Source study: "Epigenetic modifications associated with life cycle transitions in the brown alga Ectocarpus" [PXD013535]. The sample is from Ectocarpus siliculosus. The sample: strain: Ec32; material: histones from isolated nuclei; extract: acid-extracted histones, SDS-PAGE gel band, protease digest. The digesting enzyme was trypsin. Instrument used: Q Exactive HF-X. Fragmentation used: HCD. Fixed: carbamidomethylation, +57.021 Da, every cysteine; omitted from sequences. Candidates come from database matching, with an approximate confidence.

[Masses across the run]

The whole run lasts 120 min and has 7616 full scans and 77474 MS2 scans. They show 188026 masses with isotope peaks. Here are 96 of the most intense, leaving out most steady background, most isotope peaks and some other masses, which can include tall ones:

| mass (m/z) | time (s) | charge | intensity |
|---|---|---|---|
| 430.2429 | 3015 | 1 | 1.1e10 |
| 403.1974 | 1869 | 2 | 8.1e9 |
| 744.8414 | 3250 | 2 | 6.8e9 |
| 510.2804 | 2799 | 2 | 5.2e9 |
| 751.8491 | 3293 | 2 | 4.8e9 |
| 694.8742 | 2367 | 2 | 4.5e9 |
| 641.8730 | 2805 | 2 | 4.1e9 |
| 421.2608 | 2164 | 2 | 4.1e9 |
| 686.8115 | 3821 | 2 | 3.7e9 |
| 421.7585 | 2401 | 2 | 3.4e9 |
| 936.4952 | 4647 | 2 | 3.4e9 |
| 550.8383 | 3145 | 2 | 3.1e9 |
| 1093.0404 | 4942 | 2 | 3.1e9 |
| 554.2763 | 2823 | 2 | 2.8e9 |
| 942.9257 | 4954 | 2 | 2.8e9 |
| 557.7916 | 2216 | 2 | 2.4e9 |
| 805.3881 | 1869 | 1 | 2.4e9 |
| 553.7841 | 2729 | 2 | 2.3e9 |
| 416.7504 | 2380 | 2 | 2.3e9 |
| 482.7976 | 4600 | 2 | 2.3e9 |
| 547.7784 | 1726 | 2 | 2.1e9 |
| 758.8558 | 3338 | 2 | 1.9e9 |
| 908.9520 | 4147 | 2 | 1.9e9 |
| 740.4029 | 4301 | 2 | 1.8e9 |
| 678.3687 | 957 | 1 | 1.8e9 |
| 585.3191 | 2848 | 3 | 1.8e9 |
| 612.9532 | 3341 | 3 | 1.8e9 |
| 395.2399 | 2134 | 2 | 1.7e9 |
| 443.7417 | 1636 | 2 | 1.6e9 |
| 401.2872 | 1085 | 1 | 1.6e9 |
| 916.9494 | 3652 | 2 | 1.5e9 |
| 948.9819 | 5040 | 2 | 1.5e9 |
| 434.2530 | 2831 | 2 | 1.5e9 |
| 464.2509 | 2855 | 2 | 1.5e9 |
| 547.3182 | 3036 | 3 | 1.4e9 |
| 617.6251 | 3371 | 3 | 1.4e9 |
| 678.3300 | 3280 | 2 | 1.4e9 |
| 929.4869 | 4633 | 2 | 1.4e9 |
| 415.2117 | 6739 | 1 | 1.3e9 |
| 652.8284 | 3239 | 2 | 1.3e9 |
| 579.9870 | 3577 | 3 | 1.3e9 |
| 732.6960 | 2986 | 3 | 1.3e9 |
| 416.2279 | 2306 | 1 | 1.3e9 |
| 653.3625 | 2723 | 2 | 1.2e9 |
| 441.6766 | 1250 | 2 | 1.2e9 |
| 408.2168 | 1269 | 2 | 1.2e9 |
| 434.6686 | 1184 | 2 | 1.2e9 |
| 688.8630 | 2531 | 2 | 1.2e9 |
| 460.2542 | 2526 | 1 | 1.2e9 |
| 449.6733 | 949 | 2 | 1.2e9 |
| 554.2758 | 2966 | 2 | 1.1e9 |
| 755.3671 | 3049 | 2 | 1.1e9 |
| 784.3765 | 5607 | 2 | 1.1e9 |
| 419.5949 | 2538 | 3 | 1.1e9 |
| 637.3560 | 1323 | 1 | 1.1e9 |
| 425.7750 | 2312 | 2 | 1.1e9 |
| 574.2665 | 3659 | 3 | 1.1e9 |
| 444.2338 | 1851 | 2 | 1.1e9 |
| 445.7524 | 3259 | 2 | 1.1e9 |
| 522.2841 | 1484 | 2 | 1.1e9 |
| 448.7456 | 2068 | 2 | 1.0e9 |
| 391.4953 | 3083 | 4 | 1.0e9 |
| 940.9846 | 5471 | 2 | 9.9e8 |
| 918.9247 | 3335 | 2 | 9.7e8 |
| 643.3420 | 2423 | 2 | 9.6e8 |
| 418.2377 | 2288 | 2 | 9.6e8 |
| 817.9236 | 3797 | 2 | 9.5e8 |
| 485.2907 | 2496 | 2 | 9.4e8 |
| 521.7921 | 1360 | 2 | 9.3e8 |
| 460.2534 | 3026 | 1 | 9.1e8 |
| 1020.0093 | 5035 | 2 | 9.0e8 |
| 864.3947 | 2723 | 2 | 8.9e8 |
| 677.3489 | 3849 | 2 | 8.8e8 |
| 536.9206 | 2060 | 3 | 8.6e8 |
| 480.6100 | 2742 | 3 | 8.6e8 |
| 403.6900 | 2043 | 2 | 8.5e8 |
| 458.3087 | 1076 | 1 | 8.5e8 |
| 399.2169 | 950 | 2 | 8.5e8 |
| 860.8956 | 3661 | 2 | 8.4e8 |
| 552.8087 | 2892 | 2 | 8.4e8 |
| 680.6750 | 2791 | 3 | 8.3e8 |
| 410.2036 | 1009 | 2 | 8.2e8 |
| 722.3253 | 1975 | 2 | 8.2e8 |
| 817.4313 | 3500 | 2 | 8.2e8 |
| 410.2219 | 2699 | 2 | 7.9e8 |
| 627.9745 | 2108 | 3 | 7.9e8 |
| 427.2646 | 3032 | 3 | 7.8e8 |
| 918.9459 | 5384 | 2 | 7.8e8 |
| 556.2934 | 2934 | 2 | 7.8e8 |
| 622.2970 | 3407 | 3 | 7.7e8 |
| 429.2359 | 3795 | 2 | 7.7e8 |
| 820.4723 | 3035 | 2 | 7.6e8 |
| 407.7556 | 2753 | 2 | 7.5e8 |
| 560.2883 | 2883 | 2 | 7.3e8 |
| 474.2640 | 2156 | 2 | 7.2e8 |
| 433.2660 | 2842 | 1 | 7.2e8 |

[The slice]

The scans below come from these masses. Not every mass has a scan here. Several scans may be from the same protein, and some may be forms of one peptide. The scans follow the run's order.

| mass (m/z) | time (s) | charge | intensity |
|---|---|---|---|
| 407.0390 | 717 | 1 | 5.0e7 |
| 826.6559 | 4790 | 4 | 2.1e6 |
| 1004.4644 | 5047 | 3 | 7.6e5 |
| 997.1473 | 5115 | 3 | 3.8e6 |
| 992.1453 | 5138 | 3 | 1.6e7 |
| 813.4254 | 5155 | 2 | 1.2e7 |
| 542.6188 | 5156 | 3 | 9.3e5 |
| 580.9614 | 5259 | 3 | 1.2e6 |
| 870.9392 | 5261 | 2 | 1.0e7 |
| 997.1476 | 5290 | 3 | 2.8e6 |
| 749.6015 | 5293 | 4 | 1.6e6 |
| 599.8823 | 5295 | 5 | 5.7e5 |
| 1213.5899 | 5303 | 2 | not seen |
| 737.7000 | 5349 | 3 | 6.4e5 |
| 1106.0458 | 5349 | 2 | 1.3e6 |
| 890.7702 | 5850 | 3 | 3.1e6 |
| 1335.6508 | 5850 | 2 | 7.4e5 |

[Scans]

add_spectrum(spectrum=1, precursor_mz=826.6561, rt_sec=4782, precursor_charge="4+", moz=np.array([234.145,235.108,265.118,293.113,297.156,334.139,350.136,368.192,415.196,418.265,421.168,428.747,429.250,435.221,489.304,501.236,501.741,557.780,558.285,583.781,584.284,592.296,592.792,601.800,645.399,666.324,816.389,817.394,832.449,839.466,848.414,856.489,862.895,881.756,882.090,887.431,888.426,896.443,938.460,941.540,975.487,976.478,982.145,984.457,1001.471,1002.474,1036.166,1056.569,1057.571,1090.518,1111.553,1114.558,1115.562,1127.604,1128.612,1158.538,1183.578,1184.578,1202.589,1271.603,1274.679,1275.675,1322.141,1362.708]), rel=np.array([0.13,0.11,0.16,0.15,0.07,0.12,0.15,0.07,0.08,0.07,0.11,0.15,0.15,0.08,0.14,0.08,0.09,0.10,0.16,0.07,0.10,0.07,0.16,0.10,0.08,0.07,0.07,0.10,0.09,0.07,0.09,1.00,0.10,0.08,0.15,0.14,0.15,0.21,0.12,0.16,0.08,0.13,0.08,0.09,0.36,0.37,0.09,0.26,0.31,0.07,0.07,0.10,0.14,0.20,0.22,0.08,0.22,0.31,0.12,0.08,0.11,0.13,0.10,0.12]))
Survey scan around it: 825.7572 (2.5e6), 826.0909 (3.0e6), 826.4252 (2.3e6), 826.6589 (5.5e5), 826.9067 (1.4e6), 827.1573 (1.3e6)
Assignments: 832.449 (y6-CH4SO); 881.756 (y22^3+); 882.090 (y22^3+ M+1); 896.443 (y6); 938.460 (y24^3+); 1111.553 (y8); 1271.603 (y21^2+); 1322.141 (y22^2+)
Likeliest peptide: VVYEGLTGGLDFLKDDENINSQPFM(+15.99)RW(+15.99)K
How sure: doubtful
Alternative assignments: VVYEGLTGGLDFLKDDENINSQP(+15.99)FM(+15.99)RWK [doubtful]
The fragments leave the site open.
Source protein: Ribulose bisphosphate carboxylase large chain (rbcL, D1J7D6), if the peptide is right

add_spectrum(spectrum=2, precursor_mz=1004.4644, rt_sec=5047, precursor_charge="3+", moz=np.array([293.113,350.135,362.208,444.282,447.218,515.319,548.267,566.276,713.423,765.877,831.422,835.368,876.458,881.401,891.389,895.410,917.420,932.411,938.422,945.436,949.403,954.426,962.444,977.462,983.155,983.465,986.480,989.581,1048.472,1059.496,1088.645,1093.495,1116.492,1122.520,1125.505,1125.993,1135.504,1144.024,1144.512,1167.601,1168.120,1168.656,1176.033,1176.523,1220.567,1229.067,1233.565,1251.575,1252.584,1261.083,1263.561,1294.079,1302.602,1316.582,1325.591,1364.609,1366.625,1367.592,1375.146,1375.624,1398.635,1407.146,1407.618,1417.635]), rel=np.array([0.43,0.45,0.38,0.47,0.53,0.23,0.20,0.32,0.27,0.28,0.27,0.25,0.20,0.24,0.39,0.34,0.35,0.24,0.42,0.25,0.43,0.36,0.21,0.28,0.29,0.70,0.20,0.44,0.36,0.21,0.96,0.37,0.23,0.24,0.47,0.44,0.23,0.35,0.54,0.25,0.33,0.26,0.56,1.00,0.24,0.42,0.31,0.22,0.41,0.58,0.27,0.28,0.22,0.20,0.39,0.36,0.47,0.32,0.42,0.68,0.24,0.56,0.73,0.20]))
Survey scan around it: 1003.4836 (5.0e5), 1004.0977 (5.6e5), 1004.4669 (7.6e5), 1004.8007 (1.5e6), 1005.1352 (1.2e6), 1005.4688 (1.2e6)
Assignments: 350.135 (int YEG); 362.208 (b3); 548.267 (b5); 566.276 (y4); 765.877 (b14^2+); 876.458 (b9); 895.410 (y7); 938.422 (y24^3+); 945.436 (b17^2+); 1093.495 (y19-CH4SO^2+); 1116.492 (y19-H2O^2+); 1122.520 (y9); 1125.505 (y19^2+); 1144.024 (y20-CH4SO^2+); 1176.033 (y20^2+); 1229.067 (y22-CH4SO^2+); 1233.565 (y10-H2O); 1251.575 (y10); 1261.083 (y22^2+); 1263.561 (b23-NH3^2+); 1302.602 (y11-CH4SO); 1316.582 (y23-H2O^2+); 1325.591 (y23^2+); 1366.625 (y11); 1398.635 (y24-NH3^2+); 1407.146 (y24^2+); 1417.635 (y12-CH4SO)
Likeliest peptide: VVYEGLTGGLDFLKDDENINSQPFM(+15.99)R with a calcium ion in place of two protons (+37.947 Da); the site is not settled
How sure: fairly confident
Alternative assignments: VVYEGLTGGLDFLKDDENINSQP(+15.99)FMR and a calcium ion in place of two protons (+37.947 Da), position not fixed by the fragments [doubtful]
The fragments leave the site open.
Source protein: Ribulose bisphosphate carboxylase large chain (rbcL, D1J7D6)

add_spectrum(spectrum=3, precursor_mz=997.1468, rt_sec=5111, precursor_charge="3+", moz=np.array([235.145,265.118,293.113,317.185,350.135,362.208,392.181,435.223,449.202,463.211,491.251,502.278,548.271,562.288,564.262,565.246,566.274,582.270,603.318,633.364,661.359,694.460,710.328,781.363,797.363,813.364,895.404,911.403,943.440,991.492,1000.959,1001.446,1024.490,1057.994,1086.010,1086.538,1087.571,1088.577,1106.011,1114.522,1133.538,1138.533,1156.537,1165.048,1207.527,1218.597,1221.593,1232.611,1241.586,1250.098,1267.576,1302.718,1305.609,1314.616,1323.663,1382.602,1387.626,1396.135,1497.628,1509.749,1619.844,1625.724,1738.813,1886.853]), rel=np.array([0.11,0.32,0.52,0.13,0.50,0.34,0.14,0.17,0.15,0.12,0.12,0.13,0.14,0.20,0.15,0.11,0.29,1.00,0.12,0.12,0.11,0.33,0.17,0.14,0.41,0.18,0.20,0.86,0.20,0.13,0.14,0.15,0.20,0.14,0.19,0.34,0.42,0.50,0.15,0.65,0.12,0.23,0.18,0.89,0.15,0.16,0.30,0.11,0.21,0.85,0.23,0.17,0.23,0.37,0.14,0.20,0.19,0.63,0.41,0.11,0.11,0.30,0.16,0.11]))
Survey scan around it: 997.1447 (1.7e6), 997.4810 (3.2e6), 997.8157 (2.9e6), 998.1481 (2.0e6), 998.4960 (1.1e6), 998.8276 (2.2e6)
Relative to scan 2, this peptide measures about 21.95 Da lighter. Recurring here: that scan's b3 and b5. Moved by the same mass, divided by the ion's charge: that scan's y19^2+ to 1114.522, y20^2+ to 1165.048, y22^2+ to 1250.098, y23^2+ to 1314.616.
Assignments: 265.118 (int YE-CO); 293.113 (int YE); 350.135 (int YEG); 362.208 (b3); 392.181 (int VYE); 449.202 (int VYEG); 491.251 (b4); 548.271 (b5); 564.262 (y4-H2O); 565.246 (y4-NH3); 582.270 (y4); 633.364 (a6); 661.359 (b6); 710.328 (y5); 797.363 (y6); 813.364 (y13^2+); 911.403 (y7); 943.440 (y15^2+); 1000.959 (y16^2+); 1024.490 (y8); 1086.010 (y18^2+); 1086.538 (b11-H2O); 1106.011 (y19-NH3^2+); 1114.522 (y19^2+); 1138.533 (y9); 1156.537 (y20-NH3^2+); 1165.048 (y20^2+); 1221.593 (y21^2+); 1241.586 (y22-NH3^2+); 1250.098 (y22^2+); 1267.576 (y10); 1305.609 (y23-H2O^2+); 1314.616 (y23^2+); 1382.602 (y11); 1387.626 (y24-NH3^2+); 1396.135 (y24^2+); 1497.628 (y12); 1625.724 (y13); 1738.813 (y14)
Likeliest peptide: VVYEGLTGGLDFLKDDENINSQPFM(+31.99)R
How sure: fairly confident
Source protein: Ribulose bisphosphate carboxylase large chain (rbcL, D1J7D6)

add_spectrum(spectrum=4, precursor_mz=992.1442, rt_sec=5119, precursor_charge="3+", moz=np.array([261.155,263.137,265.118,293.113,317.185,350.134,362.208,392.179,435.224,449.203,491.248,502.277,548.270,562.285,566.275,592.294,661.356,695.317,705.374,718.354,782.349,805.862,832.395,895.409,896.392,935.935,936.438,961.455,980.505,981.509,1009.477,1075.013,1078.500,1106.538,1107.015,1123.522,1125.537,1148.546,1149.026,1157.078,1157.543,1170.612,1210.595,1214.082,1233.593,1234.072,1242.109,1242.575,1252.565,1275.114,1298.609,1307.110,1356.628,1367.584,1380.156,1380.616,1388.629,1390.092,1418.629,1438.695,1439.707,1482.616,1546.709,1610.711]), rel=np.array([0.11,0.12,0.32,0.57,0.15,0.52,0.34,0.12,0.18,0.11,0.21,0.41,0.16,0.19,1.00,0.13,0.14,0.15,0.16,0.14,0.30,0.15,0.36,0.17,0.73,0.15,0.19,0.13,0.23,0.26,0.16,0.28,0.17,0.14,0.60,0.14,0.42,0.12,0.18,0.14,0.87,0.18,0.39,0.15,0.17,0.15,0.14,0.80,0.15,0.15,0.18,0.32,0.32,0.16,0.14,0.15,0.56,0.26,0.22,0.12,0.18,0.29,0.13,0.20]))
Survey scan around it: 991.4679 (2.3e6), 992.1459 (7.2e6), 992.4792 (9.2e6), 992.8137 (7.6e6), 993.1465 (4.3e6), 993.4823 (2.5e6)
Compared with scan 2, the neutral mass is about 36.96 Da lighter. Recurring here: scan 2's b3, b5 and y4. Shifted by that mass, divided by the ion's charge: that scan's y19^2+ to 1107.015, y20^2+ to 1157.543, y23^2+ to 1307.110.
Assignments: 263.137 (int VY); 265.118 (int YE-CO); 293.113 (int YE); 350.134 (int YEG); 362.208 (b3); 392.179 (int VYE); 449.203 (int VYEG); 491.248 (b4); 502.277 (y4-CH4SO); 548.270 (b5); 566.275 (y4); 661.356 (b6); 695.317 (y5); 718.354 (y6-CH4SO); 782.349 (y6); 805.862 (y13^2+); 832.395 (y7-CH4SO); 896.392 (y7); 935.935 (y15^2+); 936.438 (y15^2+ M+1); 1009.477 (y8); 1075.013 (y19-CH4SO^2+); 1078.500 (y18^2+); 1107.015 (y19^2+); 1123.522 (y9); 1125.537 (y20-CH4SO^2+); 1149.026 (y20-NH3^2+); 1157.543 (y20^2+); 1214.082 (y21^2+); 1234.072 (y22-NH3^2+); 1252.565 (y10); 1275.114 (y23-CH4SO^2+); 1307.110 (y23^2+); 1367.584 (y11); 1482.616 (y12); 1546.709 (y13-CH4SO); 1610.711 (y13)
Likeliest peptide: VVYEGLTGGLDFLKDDENINSQ(+0.98)PFM(+15.99)R
How sure: fairly confident
Alternative assignments: VVYEGLTGGLDFLKDDENINSQ(+0.98)P(+15.99)FMR [doubtful]
The fragments leave the site open.
Source protein: Ribulose bisphosphate carboxylase large chain (rbcL, D1J7D6)

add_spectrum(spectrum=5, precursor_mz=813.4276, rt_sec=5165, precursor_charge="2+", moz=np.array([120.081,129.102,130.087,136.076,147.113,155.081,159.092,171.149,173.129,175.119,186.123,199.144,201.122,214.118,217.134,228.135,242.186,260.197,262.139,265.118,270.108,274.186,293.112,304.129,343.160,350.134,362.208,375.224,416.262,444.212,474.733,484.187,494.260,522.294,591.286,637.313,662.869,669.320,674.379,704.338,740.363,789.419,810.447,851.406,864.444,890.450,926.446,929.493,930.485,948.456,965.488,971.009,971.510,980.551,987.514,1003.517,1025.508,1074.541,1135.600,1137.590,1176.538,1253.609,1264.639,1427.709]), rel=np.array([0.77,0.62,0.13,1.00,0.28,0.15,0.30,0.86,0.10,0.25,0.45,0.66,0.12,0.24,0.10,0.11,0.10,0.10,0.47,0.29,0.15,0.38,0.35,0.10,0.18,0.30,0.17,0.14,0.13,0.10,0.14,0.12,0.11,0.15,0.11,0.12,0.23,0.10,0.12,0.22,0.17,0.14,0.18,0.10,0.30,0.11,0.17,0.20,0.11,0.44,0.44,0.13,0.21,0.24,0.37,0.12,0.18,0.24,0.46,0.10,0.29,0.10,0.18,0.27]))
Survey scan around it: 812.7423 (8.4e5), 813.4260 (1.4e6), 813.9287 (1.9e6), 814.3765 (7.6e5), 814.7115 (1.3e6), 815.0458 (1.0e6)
Assignments: 120.081 (imm F); 136.076 (imm Y); 171.149 (a2); 199.144 (b2); 228.135 (int GGL); 242.186 (int LK); 262.139 (y2); 265.118 (int YE-CO); 293.112 (int YE); 343.160 (int GGLD); 350.134 (int YEG); 362.208 (b3); 375.224 (y3); 474.733 (y9-NH3^2+); 522.294 (y4); 637.313 (y5); 789.419 (y7-H2O); 864.444 (y8); 948.456 (y9-NH3); 965.488 (y9); 971.510 (b10-H2O); 1135.600 (y11); 1264.639 (y12); 1427.709 (y13)
Likeliest peptide: VVYEGLTGGLDFLKD
How sure: confident
Source protein: Ribulose bisphosphate carboxylase large chain (rbcL, D1J7D6)

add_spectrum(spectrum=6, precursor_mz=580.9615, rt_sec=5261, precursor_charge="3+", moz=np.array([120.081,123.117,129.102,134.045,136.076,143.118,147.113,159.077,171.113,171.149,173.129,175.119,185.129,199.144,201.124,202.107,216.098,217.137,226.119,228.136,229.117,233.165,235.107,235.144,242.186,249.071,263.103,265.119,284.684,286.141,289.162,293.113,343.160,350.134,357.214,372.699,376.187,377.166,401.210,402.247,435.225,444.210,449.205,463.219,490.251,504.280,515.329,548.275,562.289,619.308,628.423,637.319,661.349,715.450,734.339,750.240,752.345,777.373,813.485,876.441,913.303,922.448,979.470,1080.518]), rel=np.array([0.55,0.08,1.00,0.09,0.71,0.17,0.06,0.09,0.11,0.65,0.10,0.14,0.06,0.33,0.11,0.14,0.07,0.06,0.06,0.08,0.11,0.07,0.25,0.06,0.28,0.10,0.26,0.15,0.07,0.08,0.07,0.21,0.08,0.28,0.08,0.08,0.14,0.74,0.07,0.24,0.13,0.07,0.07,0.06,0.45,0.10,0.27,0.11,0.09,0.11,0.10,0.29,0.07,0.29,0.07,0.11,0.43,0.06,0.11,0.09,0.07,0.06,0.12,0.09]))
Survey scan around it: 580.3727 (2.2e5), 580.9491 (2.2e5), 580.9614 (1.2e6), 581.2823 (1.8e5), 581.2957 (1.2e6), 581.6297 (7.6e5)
Relative to scan 5, this peptide measures about 115.02 Da heavier. Recurring here: that scan's b2. Moved by the same mass: that scan's y2 to 377.166 (y3 here), y3 to 490.251 (y4 here), y4 to 637.319 (y5 here), y5 to 752.345 (y6 here), y8 to 979.470 (y9 here).
Assignments: 120.081 (imm F); 134.045 (y1); 136.076 (imm Y); 143.118 (int GL-CO); 159.077 (int TG); 171.113 (int GL); 171.149 (a2); 199.144 (b2); 201.124 (int LD-CO); 216.098 (int TGG); 228.136 (int GGL); 229.117 (int LD); 235.107 (int DF-CO); 242.186 (int LK); 249.071 (y2); 263.103 (int DF); 265.119 (int YE-CO); 286.141 (int GLD); 293.113 (int YE); 343.160 (int GGLD); 350.134 (int YEG); 357.214 (int LKD); 376.187 (int LDF); 377.166 (y3); 449.205 (int VYEG); 463.219 (int YEGL); 490.251 (y4); 504.280 (int DFLK); 548.275 (b5); 619.308 (y5-H2O); 637.319 (y5); 661.349 (b6); 734.339 (y6-H2O); 752.345 (y6); 876.441 (b9); 922.448 (y8); 979.470 (y9); 1080.518 (y10)
Likeliest peptide: VVYEGLTGGLDFLKDD
How sure: confident
Source protein: Ribulose bisphosphate carboxylase large chain (rbcL, D1J7D6)

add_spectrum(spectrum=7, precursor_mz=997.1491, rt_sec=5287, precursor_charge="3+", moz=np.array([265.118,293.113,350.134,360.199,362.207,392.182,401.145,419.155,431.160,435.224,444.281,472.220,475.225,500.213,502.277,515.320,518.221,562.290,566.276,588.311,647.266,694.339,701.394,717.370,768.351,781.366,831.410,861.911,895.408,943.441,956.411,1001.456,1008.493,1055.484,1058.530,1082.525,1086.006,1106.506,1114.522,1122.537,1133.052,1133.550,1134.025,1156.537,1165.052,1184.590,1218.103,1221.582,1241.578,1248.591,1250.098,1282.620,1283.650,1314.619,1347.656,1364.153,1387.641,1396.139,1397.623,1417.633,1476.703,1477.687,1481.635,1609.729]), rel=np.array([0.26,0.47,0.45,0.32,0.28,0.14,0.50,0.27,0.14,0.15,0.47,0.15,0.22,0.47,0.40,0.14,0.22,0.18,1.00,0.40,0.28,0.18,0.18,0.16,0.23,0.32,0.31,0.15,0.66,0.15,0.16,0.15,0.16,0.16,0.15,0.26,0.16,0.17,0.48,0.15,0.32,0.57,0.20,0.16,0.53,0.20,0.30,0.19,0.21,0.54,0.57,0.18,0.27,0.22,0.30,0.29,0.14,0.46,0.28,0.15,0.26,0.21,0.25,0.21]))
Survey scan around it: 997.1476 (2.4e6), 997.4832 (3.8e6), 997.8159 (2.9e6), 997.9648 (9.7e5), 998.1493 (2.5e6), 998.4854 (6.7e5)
Assignments: no ion series assigned
Likeliest peptide: none found

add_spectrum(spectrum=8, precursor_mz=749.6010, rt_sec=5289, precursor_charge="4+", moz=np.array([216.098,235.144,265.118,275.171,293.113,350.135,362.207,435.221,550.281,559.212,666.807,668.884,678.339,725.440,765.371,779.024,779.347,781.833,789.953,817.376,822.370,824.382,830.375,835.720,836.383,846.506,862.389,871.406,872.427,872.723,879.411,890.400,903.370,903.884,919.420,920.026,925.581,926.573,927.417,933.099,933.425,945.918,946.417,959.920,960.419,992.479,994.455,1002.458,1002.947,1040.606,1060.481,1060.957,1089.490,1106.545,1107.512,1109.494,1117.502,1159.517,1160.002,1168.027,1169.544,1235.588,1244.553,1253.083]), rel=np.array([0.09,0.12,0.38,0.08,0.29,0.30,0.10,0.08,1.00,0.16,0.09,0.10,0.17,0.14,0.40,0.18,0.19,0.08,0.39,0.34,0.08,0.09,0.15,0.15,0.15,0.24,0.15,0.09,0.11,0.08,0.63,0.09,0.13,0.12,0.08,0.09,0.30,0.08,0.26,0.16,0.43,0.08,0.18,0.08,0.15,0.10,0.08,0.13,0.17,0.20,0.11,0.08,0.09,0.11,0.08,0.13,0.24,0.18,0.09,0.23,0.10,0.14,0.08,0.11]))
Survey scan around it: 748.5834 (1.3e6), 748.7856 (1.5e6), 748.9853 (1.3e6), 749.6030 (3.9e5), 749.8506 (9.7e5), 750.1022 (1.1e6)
Relative to scan 2, the neutral mass is about 16.00 Da lighter. Recurring here: that scan's b3. Moved by the same mass, divided by the ion's charge: scan 2's y4 to 550.281, y7 to 879.411, y9 to 1106.545, y10 to 1235.588, y19^2+ to 1117.502.
Assignments: 216.098 (int SQ); 265.118 (int YE-CO); 293.113 (int YE); 350.135 (int YEG); 362.207 (b3); 435.221 (y3-H2O); 550.281 (y4); 666.807 (y11-H2O^2+); 678.339 (y5); 765.371 (y6); 779.024 (y20^3+); 835.720 (y22^3+); 862.389 (y7-NH3); 879.411 (y7); 933.099 (y24^3+); 933.425 (y24^3+ M+1); 946.417 (y15^2+); 992.479 (y8); 1002.458 (b18^2+); 1060.481 (y17^2+); 1106.545 (y9); 1107.512 (b20-NH3^2+); 1117.502 (y19^2+); 1159.517 (b21^2+); 1168.027 (y20^2+); 1235.588 (y10); 1244.553 (y22-NH3^2+); 1253.083 (y22^2+)
Likeliest peptide: VVYEGLTGGLDFLKDDENINSQPFMR and a calcium ion in place of two protons (+37.947 Da), position not fixed by the fragments
How sure: fairly confident
Source protein: Ribulose bisphosphate carboxylase large chain (rbcL, D1J7D6)

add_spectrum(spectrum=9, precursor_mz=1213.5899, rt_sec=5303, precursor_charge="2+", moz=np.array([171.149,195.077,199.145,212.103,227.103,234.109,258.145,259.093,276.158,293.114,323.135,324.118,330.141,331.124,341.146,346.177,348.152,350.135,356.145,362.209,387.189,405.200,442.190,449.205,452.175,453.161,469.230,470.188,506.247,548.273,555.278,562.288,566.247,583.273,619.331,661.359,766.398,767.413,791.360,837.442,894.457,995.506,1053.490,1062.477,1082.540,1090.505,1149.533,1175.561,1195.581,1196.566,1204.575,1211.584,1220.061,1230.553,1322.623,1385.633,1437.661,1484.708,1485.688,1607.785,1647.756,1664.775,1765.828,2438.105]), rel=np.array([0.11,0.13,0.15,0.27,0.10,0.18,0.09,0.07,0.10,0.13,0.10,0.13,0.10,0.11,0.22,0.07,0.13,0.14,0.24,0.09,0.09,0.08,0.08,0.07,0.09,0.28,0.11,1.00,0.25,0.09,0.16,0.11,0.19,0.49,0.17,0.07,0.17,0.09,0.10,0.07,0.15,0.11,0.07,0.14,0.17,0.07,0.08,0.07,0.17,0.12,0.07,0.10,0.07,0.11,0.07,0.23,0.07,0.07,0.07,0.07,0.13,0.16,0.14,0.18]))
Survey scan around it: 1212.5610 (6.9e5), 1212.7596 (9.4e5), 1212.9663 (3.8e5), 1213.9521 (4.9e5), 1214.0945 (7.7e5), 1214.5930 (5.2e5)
Relative to scan 6, this peptide measures about 685.30 Da heavier. Recurring here: scan 6's b2, b5 and b6. Moved by the same mass: scan 6's y3 to 1062.477 (y9 here), y4 to 1175.561 (y10 here), y5 to 1322.623 (y11 here), y6 to 1437.661 (y12 here), y9 to 1664.775 (y15 here).
Assignments: 171.149 (a2); 199.145 (b2); 234.109 (y2); 330.141 (y3-H2O); 331.124 (y3-NH3); 348.152 (y3); 350.135 (int YEG); 362.209 (b3); 449.205 (int VYEG); 548.273 (b5); 661.359 (b6); 1062.477 (y9); 1175.561 (y10); 1204.575 (parent-H2O^2+); 1322.623 (y11); 1437.661 (y12); 1647.756 (y15-NH3); 1664.775 (y15); 1765.828 (y16)
Likeliest peptide: VVYEGLTGGLDFLKDDENINSQ
How sure: confident
Source protein: Ribulose bisphosphate carboxylase large chain (rbcL, D1J7D6)

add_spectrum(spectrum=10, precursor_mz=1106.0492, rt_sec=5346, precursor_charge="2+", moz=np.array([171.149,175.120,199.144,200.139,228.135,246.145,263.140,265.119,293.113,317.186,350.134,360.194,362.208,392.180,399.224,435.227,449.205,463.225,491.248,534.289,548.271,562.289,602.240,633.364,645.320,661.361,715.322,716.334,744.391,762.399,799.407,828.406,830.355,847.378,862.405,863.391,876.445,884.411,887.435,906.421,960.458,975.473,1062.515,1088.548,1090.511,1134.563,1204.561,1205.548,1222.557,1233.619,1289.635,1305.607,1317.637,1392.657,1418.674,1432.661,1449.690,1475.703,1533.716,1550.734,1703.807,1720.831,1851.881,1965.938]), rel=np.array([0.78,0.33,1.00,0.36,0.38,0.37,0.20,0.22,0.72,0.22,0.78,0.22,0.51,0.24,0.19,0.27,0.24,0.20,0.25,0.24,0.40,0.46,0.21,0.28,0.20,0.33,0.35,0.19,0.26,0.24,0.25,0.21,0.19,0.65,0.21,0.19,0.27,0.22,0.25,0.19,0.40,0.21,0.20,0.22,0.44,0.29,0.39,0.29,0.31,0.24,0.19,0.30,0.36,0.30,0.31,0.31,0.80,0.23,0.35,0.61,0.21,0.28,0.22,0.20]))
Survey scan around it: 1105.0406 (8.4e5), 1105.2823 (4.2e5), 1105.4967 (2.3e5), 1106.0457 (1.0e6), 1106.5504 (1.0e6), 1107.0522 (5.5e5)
Against scan 9, the neutral mass is about 215.08 Da lighter. The peaks in common include that scan's b2, b3, b5 and b6. Shifted by that mass: that scan's y9 to 847.378 (y7 here), y10 to 960.458 (y8 here), y12 to 1222.557 (y10 here), y15 to 1449.690 (y13 here), y16 to 1550.734 (y14 here).
Assignments: 171.149 (a2); 199.144 (b2); 228.135 (y2-H2O); 246.145 (y2); 263.140 (int VY); 265.119 (int YE-CO); 293.113 (int YE); 350.134 (int YEG); 360.194 (y3); 362.208 (b3); 392.180 (int VYE); 449.205 (int VYEG); 491.248 (b4); 548.271 (b5); 633.364 (a6); 661.361 (b6); 716.334 (y13-H2O^2+); 744.391 (b7-H2O); 762.399 (b7); 830.355 (y7-NH3); 847.378 (y7); 876.445 (b9); 960.458 (y8); 1090.511 (y9-NH3); 1204.561 (y10-H2O); 1205.548 (y10-NH3); 1222.557 (y10); 1233.619 (b12-H2O); 1317.637 (y11-H2O); 1392.657 (y12); 1432.661 (y13-NH3); 1449.690 (y13); 1533.716 (y14-NH3); 1550.734 (y14); 1703.807 (y16-NH3); 1720.831 (y16); 1851.881 (b17); 1965.938 (b18)
Likeliest peptide: VVYEGLTGGLDFLKDDENIN
How sure: confident
Source protein: Ribulose bisphosphate carboxylase large chain (rbcL, D1J7D6)

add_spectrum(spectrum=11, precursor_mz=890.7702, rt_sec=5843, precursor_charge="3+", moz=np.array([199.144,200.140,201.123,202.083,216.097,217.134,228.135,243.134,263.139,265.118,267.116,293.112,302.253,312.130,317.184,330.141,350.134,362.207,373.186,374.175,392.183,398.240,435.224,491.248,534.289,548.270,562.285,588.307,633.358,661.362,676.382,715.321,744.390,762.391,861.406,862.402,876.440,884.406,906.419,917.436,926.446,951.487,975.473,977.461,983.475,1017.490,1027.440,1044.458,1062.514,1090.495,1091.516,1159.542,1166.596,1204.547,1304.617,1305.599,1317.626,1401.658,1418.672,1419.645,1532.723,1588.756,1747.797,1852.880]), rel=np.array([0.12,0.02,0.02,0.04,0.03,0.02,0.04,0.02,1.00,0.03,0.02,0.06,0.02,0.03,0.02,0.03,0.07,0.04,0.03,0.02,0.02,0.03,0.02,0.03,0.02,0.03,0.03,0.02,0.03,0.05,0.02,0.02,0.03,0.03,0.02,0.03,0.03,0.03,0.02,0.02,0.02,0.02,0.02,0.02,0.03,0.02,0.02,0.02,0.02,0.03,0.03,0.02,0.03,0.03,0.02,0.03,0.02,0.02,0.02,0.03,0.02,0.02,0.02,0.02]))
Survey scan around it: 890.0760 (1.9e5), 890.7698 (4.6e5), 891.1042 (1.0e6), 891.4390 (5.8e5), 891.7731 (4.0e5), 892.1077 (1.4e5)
Against scan 9, the neutral mass is about 244.12 Da heavier. Shared peaks include scan 9's b2, b3 and b5.
Assignments: 199.144 (b2); 200.140 (int NI-CO); 202.083 (int NS); 216.097 (int SQ); 228.135 (int NI); 263.139 (y2); 265.118 (int YE-CO); 293.112 (int YE); 312.130 (int NSQ-H2O); 330.141 (int NSQ); 350.134 (int YEG); 362.207 (b3); 373.186 (y3-H2O); 392.183 (int VYE); 491.248 (b4); 548.270 (b5); 744.390 (b7-H2O); 876.440 (b9); 926.446 (b17^2+); 983.475 (b18^2+); 1401.658 (y12-H2O)
Likeliest peptide: VVYEGLTGGLDFLKDDENINSQPF
How sure: fairly confident
Source protein: Ribulose bisphosphate carboxylase large chain (rbcL, D1J7D6)

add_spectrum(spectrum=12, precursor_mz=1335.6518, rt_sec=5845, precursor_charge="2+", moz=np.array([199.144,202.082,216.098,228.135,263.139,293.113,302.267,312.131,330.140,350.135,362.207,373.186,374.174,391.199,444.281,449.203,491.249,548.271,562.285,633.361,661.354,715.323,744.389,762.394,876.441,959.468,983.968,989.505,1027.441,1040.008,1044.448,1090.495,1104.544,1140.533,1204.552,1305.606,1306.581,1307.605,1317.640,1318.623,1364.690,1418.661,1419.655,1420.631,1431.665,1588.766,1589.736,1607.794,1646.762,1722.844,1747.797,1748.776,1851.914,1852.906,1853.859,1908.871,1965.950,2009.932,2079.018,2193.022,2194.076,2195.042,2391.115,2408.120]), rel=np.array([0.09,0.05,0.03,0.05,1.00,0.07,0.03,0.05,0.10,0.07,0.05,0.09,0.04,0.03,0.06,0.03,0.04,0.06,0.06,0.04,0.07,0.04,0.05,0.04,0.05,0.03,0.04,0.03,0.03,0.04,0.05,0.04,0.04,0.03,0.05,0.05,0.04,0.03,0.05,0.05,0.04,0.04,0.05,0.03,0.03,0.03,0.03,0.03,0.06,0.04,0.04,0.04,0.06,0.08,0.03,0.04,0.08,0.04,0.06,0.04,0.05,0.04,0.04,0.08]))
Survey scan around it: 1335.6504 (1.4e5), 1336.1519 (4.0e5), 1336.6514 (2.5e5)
The same neutral mass as scan 11, at another charge and at about the same time. The peaks in common include that scan's b2, b3, b4, b5, b9 and y2.
Assignments: 199.144 (b2); 202.082 (int NS); 216.098 (int SQ); 228.135 (int NI); 263.139 (y2); 293.113 (int YE); 330.140 (int NSQ); 350.135 (int YEG); 362.207 (b3); 373.186 (y3-H2O); 374.174 (y3-NH3); 391.199 (y3); 449.203 (int VYEG); 491.249 (b4); 548.271 (b5); 633.361 (a6); 661.354 (b6); 744.389 (b7-H2O); 762.394 (b7); 876.441 (b9); 989.505 (b10); 1040.008 (b19^2+); 1104.544 (b11); 1140.533 (b21^2+); 1306.581 (y11); 1364.690 (b13); 1419.655 (y12); 1607.794 (b15); 1722.844 (b16); 1851.914 (b17); 1852.906 (b17 M+1); 1908.871 (y17); 1965.950 (b18); 2009.932 (y18); 2079.018 (b19); 2193.022 (b20); 2391.115 (b22-NH3); 2408.120 (b22)
Likeliest peptide: VVYEGLTGGLDFLKDDENINSQPF
How sure: confident
Source protein: Ribulose bisphosphate carboxylase large chain (rbcL, D1J7D6)

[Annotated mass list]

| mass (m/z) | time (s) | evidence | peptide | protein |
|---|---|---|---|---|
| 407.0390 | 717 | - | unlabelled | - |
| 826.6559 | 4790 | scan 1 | VVYEGLTGGLDFLKDDENINSQPFM(+15.99)RW(+15.99)K (only a guess) | rbcL, if the peptide is right |
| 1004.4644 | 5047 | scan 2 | VVYEGLTGGLDFLKDDENINSQPFM(+15.99)R plus a calcium ion in place of two protons (+37.947 Da), site not determined (site uncertain) | rbcL |
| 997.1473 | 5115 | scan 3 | VVYEGLTGGLDFLKDDENINSQPFM(+31.99)R | rbcL |
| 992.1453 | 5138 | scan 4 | VVYEGLTGGLDFLKDDENINSQ(+0.98)PFM(+15.99)R (site uncertain) | rbcL |
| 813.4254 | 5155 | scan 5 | VVYEGLTGGLDFLKD | rbcL |
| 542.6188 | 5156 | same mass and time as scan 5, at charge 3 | VVYEGLTGGLDFLKD | rbcL |
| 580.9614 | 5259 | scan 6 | VVYEGLTGGLDFLKDD | rbcL |
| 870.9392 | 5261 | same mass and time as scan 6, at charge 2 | VVYEGLTGGLDFLKDD | rbcL |
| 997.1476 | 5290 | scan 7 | unlabelled | - |
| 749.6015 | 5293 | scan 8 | VVYEGLTGGLDFLKDDENINSQPFMR with a calcium ion in place of two protons (+37.947 Da) (unlocalised) | rbcL |
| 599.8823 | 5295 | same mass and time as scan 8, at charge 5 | VVYEGLTGGLDFLKDDENINSQPFMR + a calcium ion in place of two protons (+37.947 Da) (site open) | rbcL |
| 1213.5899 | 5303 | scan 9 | VVYEGLTGGLDFLKDDENINSQ | rbcL |
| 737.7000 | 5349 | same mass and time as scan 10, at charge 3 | VVYEGLTGGLDFLKDDENIN | rbcL |
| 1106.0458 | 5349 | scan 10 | VVYEGLTGGLDFLKDDENIN | rbcL |
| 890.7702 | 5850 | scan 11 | VVYEGLTGGLDFLKDDENINSQPF | rbcL |
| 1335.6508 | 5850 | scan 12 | VVYEGLTGGLDFLKDDENINSQPF | rbcL |

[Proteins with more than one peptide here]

- Scans 2, 3, 4, 5, 6, 8, 9, 10, 11 and 12: 6 peptides of Ribulose bisphosphate carboxylase large chain (rbcL, D1J7D6). These scans cover residues 192-217 of its 488 residues. Scan 1 may belong here too.